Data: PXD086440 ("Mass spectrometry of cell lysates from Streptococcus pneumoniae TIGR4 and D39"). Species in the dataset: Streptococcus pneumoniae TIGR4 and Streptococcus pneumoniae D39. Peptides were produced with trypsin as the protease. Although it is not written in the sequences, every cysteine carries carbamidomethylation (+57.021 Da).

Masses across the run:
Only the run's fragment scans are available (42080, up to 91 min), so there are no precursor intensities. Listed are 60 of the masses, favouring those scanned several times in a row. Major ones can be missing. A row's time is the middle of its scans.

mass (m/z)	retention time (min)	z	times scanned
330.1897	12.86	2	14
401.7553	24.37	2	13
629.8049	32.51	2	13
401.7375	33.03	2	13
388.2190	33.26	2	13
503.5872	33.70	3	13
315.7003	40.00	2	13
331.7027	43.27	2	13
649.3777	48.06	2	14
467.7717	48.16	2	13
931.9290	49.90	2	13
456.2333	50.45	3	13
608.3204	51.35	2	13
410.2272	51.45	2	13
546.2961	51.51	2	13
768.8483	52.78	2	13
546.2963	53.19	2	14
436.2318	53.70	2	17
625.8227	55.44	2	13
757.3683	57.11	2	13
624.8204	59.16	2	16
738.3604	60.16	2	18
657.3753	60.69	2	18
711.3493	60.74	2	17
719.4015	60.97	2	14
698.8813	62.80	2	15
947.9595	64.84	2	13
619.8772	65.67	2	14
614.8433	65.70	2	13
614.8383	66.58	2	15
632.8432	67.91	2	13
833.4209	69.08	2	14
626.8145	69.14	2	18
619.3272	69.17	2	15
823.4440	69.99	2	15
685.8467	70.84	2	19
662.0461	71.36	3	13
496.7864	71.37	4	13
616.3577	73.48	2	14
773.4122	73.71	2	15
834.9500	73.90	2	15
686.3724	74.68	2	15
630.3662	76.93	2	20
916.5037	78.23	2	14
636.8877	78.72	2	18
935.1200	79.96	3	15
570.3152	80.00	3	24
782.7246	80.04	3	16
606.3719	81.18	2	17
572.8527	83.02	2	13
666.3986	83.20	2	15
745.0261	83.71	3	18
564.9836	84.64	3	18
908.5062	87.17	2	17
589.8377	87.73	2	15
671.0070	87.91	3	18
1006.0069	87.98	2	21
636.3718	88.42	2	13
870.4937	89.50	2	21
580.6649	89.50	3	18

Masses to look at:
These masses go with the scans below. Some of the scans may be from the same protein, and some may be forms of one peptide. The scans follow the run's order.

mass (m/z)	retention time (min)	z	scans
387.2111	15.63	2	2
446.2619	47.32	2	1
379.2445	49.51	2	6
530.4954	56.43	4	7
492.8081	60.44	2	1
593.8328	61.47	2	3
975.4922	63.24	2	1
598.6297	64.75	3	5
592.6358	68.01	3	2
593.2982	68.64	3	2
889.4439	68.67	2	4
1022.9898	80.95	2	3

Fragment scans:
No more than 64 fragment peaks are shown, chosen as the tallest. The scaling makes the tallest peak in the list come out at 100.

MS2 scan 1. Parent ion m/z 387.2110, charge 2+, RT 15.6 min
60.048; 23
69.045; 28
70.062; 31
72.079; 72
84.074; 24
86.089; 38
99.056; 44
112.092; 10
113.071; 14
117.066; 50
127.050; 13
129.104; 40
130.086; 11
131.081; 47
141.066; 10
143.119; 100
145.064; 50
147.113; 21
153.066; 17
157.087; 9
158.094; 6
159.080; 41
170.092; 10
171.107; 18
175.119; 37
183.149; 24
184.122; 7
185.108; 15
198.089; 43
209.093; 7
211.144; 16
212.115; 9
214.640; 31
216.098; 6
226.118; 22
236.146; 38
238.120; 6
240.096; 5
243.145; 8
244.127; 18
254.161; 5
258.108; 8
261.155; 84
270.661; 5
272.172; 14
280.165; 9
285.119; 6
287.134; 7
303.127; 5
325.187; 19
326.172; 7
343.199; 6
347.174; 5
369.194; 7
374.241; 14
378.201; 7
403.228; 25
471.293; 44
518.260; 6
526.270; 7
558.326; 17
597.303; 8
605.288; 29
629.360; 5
Rank 1: GSASPINK - 99%
From: Large ribosomal subunit protein uL22 (rplV, Q04MN1)
Labelled peaks: 117.066 a2; 127.050 b2-H2O; 130.086 y1-NH3; 147.113 y1; 198.089 b3-H2O; 216.098 b3; 236.146 y4^2; 243.145 y2-H2O; 244.127 y2-NH3; 261.155 y2; 270.661 y5-H2O^2; 285.119 b4-H2O; 303.127 b4; 325.187 PIN internal; 374.241 y3; 378.201 precursor-H2O^2; 471.293 y4; 558.326 y5; 629.360 y6

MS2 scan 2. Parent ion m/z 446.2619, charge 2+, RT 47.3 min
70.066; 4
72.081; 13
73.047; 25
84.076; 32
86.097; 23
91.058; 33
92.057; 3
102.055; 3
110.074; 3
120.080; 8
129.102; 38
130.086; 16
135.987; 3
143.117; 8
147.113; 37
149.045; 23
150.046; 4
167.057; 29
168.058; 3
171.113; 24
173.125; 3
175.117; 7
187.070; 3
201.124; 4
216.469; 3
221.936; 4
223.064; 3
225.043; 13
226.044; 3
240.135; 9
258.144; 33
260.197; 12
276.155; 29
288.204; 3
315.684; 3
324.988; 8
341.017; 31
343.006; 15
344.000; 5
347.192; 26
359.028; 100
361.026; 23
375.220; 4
Rank 1: not identified

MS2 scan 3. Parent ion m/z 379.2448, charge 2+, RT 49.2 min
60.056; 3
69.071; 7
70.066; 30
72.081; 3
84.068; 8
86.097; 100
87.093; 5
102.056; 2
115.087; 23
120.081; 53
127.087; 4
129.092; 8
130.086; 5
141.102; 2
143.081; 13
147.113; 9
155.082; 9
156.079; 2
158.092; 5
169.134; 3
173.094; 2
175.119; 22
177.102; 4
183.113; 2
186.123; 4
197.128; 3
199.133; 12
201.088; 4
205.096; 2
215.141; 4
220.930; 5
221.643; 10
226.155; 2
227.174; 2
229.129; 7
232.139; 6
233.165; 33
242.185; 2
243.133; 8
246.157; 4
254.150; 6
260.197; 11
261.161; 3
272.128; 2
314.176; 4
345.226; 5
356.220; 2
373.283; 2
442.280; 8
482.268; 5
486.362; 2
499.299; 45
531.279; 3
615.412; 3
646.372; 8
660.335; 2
Rank 1: AAEIILK - 95%
From: Large ribosomal subunit protein uL22 (rplV, Q04MN1)
Labelled peaks: 86.097 L/I immonium; 102.056 E immonium; 115.087 a2; 130.086 y1-NH3; 143.081 b2; 147.113 y1; 242.185 y2-H2O; 260.197 y2; 272.128 b3; 356.220 EII internal; 373.283 y3; 486.362 y4; 615.412 y5

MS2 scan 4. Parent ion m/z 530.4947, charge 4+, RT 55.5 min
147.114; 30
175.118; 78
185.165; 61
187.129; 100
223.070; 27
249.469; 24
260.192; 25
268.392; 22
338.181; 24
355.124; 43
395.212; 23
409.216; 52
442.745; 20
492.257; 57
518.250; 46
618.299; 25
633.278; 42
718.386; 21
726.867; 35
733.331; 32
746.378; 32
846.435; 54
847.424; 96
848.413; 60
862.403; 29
Rank 1: none found

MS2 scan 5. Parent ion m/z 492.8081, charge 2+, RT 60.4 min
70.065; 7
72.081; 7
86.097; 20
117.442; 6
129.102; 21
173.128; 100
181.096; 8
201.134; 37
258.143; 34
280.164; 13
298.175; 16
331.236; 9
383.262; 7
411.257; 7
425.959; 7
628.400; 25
Rank 1: SLGVPTVIAK - 90%
From: Potassium uptake protein, Trk family protein (SPD_0077, A0A0H2ZNB5)
Labelled peaks: 70.065 P immonium; 72.081 V immonium; 86.097 L/I immonium; 129.102 y1-H2O; 173.128 a2; 258.143 b3; 280.164 VPT-H2O internal; 298.175 VPT internal; 331.236 y3; 411.257 PTVI internal; 628.400 y6

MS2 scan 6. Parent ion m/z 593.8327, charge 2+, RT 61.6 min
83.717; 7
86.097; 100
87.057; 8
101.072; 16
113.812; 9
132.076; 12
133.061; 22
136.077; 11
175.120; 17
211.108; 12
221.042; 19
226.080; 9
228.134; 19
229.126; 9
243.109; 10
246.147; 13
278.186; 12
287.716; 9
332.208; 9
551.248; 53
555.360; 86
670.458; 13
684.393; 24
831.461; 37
Rank 1: INQFEPVLAR - 99%
From: Potassium uptake protein, Trk family protein (SPD_0077, A0A0H2ZNB5)
Labelled peaks: 86.097 L/I immonium; 101.072 Q immonium; 175.120 y1; 211.108 b2-NH3; 228.134 b2; 229.126 y2-NH3; 243.109 NQ internal; 278.186 y5^2; 555.360 y5; 684.393 y6; 831.461 y7

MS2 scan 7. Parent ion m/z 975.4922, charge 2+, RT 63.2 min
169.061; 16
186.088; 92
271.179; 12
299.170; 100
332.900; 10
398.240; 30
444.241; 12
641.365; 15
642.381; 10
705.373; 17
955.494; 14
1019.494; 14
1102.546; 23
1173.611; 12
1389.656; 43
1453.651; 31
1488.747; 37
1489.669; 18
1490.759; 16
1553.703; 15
Rank 1: ANLVVSEAFANEGPTM[Oxidation]KR - 90%
From: Large ribosomal subunit protein uL22 (rplV, Q04MN1)
Labelled peaks: 169.061 b2-NH3; 186.088 b2; 271.179 a3; 299.170 b3; 398.240 b4; 705.373 y6; 955.494 y9-CH4SO; 1019.494 y9; 1488.747 y14-CH4SO

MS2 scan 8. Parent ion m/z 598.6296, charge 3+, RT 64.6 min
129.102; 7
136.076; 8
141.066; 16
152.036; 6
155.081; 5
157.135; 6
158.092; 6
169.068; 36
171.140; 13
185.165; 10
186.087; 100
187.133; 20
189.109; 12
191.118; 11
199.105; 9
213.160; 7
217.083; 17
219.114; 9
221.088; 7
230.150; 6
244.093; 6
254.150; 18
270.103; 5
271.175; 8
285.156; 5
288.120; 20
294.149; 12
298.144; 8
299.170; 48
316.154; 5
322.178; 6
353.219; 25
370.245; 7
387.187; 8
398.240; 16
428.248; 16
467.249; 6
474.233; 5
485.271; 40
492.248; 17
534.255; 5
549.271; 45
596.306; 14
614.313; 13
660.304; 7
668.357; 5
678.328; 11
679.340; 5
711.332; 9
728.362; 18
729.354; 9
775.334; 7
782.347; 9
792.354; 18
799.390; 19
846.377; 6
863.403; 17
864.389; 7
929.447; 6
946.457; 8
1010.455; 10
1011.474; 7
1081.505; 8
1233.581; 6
Relative to scan 7, this peptide measures about 156.10 Da lighter. Recurring here: that scan's b2, b3 and b4. Moved by the same mass: scan 7's y6 to 549.271 (y5 here), y9 to 863.403 (y8 here).
Rank 1: ANLVVSEAFANEGPTM[Oxidation]K - 99%
From: Large ribosomal subunit protein uL22 (rplV, Q04MN1)
Labelled peaks: 129.102 y1-H2O; 158.092 a2; 186.087 b2; 230.150 y2-CH4SO; 271.175 a3; 288.120 SEA internal; 294.149 y2; 299.170 b3; 370.245 a4; 387.187 VSEA internal; 398.240 b4; 428.248 y4-CH4SO; 474.233 y4-H2O; 485.271 y5-CH4SO; 492.248 y4; 549.271 y5; 614.313 y6-CH4SO; 660.304 y6-H2O; 728.362 y7-CH4SO; 775.334 y7-NH3; 792.354 y7; 799.390 y8-CH4SO; 846.377 y8-NH3; 863.403 y8; 946.457 y9-CH4SO; 1010.455 y9; 1081.505 y10; 1233.581 y12-CH4SO

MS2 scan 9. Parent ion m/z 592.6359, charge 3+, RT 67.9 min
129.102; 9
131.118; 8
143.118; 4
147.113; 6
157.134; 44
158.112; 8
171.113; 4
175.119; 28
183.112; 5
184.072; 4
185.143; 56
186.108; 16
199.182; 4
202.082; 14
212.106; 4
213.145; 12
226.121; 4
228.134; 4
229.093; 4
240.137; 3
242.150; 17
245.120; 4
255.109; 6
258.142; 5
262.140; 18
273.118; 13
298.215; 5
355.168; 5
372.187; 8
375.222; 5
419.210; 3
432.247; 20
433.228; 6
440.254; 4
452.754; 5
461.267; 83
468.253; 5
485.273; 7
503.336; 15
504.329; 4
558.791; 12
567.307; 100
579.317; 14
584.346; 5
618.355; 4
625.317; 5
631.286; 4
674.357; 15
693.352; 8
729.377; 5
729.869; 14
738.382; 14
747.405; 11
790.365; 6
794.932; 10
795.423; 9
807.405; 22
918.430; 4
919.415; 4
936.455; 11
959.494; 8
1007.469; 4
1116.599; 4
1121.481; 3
Rank 1: VLNSAVANAENNFGLDK - 99%
From: Large ribosomal subunit protein uL22 (rplV, Q04MN1)
Labelled peaks: 129.102 y1-H2O; 147.113 y1; 242.150 AVA internal; 255.109 NSA-H2O internal; 262.140 y2; 273.118 NSA internal; 372.187 NSAV internal; 375.222 y3; 432.247 y4; 468.253 b5-NH3; 485.273 b5; 567.307 b6-NH3; 579.317 y5; 584.346 b6; 693.352 y6; 790.365 y7-NH3; 807.405 y7; 918.430 y8-H2O; 919.415 y8-NH3; 936.455 y8; 1007.469 y9

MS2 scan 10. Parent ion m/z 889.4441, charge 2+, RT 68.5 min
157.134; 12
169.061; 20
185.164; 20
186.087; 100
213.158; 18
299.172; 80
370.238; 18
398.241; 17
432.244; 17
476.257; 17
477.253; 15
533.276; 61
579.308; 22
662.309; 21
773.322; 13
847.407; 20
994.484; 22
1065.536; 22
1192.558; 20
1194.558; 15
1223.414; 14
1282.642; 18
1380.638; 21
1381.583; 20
Compared with scan 8, this peptide measures about 15.99 Da lighter. The peaks in common include that scan's b2, b3 and b4. Moved by the same mass: that scan's y4 to 476.257, y5 to 533.276, y8 to 847.407, y9 to 994.484.
Rank 1: ANLVVSEAFANEGPTMK - 99%
From: Large ribosomal subunit protein uL22 (rplV, Q04MN1)
Labelled peaks: 169.061 b2-NH3; 186.087 b2; 299.172 b3; 398.241 b4; 476.257 y4; 533.276 y5; 662.309 y6; 847.407 y8; 994.484 y9; 1194.558 y11; 1380.638 y13

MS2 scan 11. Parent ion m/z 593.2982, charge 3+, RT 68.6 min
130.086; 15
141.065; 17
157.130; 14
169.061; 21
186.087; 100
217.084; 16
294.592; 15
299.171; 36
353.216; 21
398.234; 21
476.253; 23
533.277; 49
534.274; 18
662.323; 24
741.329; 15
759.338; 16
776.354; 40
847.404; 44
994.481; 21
Same neutral mass as scan 10, at another charge and at about the same time. The peaks in common include scan 10's b2, b3, b4, y4, y5, y6, y8 and y9.
Rank 1: ANLVVSEAFANEGPTMK - 99%
From: Large ribosomal subunit protein uL22 (rplV, Q04MN1)
Labelled peaks: 130.086 y1-NH3; 169.061 b2-NH3; 186.087 b2; 217.084 SE internal; 299.171 b3; 398.234 b4; 476.253 y4; 533.277 y5; 662.323 y6; 759.338 y7-NH3; 776.354 y7; 847.404 y8; 994.481 y9

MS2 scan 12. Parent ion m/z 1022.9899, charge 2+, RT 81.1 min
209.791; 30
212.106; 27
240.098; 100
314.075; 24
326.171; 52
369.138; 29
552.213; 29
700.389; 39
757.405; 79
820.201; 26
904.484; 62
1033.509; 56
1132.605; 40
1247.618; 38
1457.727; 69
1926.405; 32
Rank 1: EQENSPLDVEFGPDDLLK - 90%
From: Potassium uptake protein, Trk family protein (SPD_0077, A0A0H2ZNB5)
Labelled peaks: 240.098 b2-H2O; 326.171 PLD internal; 369.138 b3-H2O; 700.389 y6; 757.405 y7; 904.484 y8; 1033.509 y9; 1132.605 y10; 1247.618 y11; 1457.727 y13

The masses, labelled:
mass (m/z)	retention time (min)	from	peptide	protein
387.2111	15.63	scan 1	GSASPINK	rplV
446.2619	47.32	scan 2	unknown	-
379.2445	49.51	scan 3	AAEIILK	rplV
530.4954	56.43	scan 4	unknown	-
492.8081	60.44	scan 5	SLGVPTVIAK	Potassium uptake protein, Trk family protein (A0A0H2ZNB5)
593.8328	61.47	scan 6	INQFEPVLAR	Potassium uptake protein, Trk family protein (A0A0H2ZNB5)
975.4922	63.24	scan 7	ANLVVSEAFANEGPTM[Oxidation]KR	rplV
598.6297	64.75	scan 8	ANLVVSEAFANEGPTM[Oxidation]K	rplV
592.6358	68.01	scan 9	VLNSAVANAENNFGLDK	rplV
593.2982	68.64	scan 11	ANLVVSEAFANEGPTMK	rplV
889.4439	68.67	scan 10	ANLVVSEAFANEGPTMK	rplV
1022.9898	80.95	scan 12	EQENSPLDVEFGPDDLLK	Potassium uptake protein, Trk family protein (A0A0H2ZNB5)

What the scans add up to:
- Scans 1, 3, 7, 8, 9, 10 and 11: 5 peptides of Large ribosomal subunit protein uL22 (rplV, Q04MN1). These scans cover residues 47-88 and 95-102 of its 114 residues.
- Scans 5, 6 and 12: 3 peptides of Potassium uptake protein, Trk family protein (SPD_0077, A0A0H2ZNB5). These scans cover residues 39-48, 91-100 and 182-199 of its 221 residues.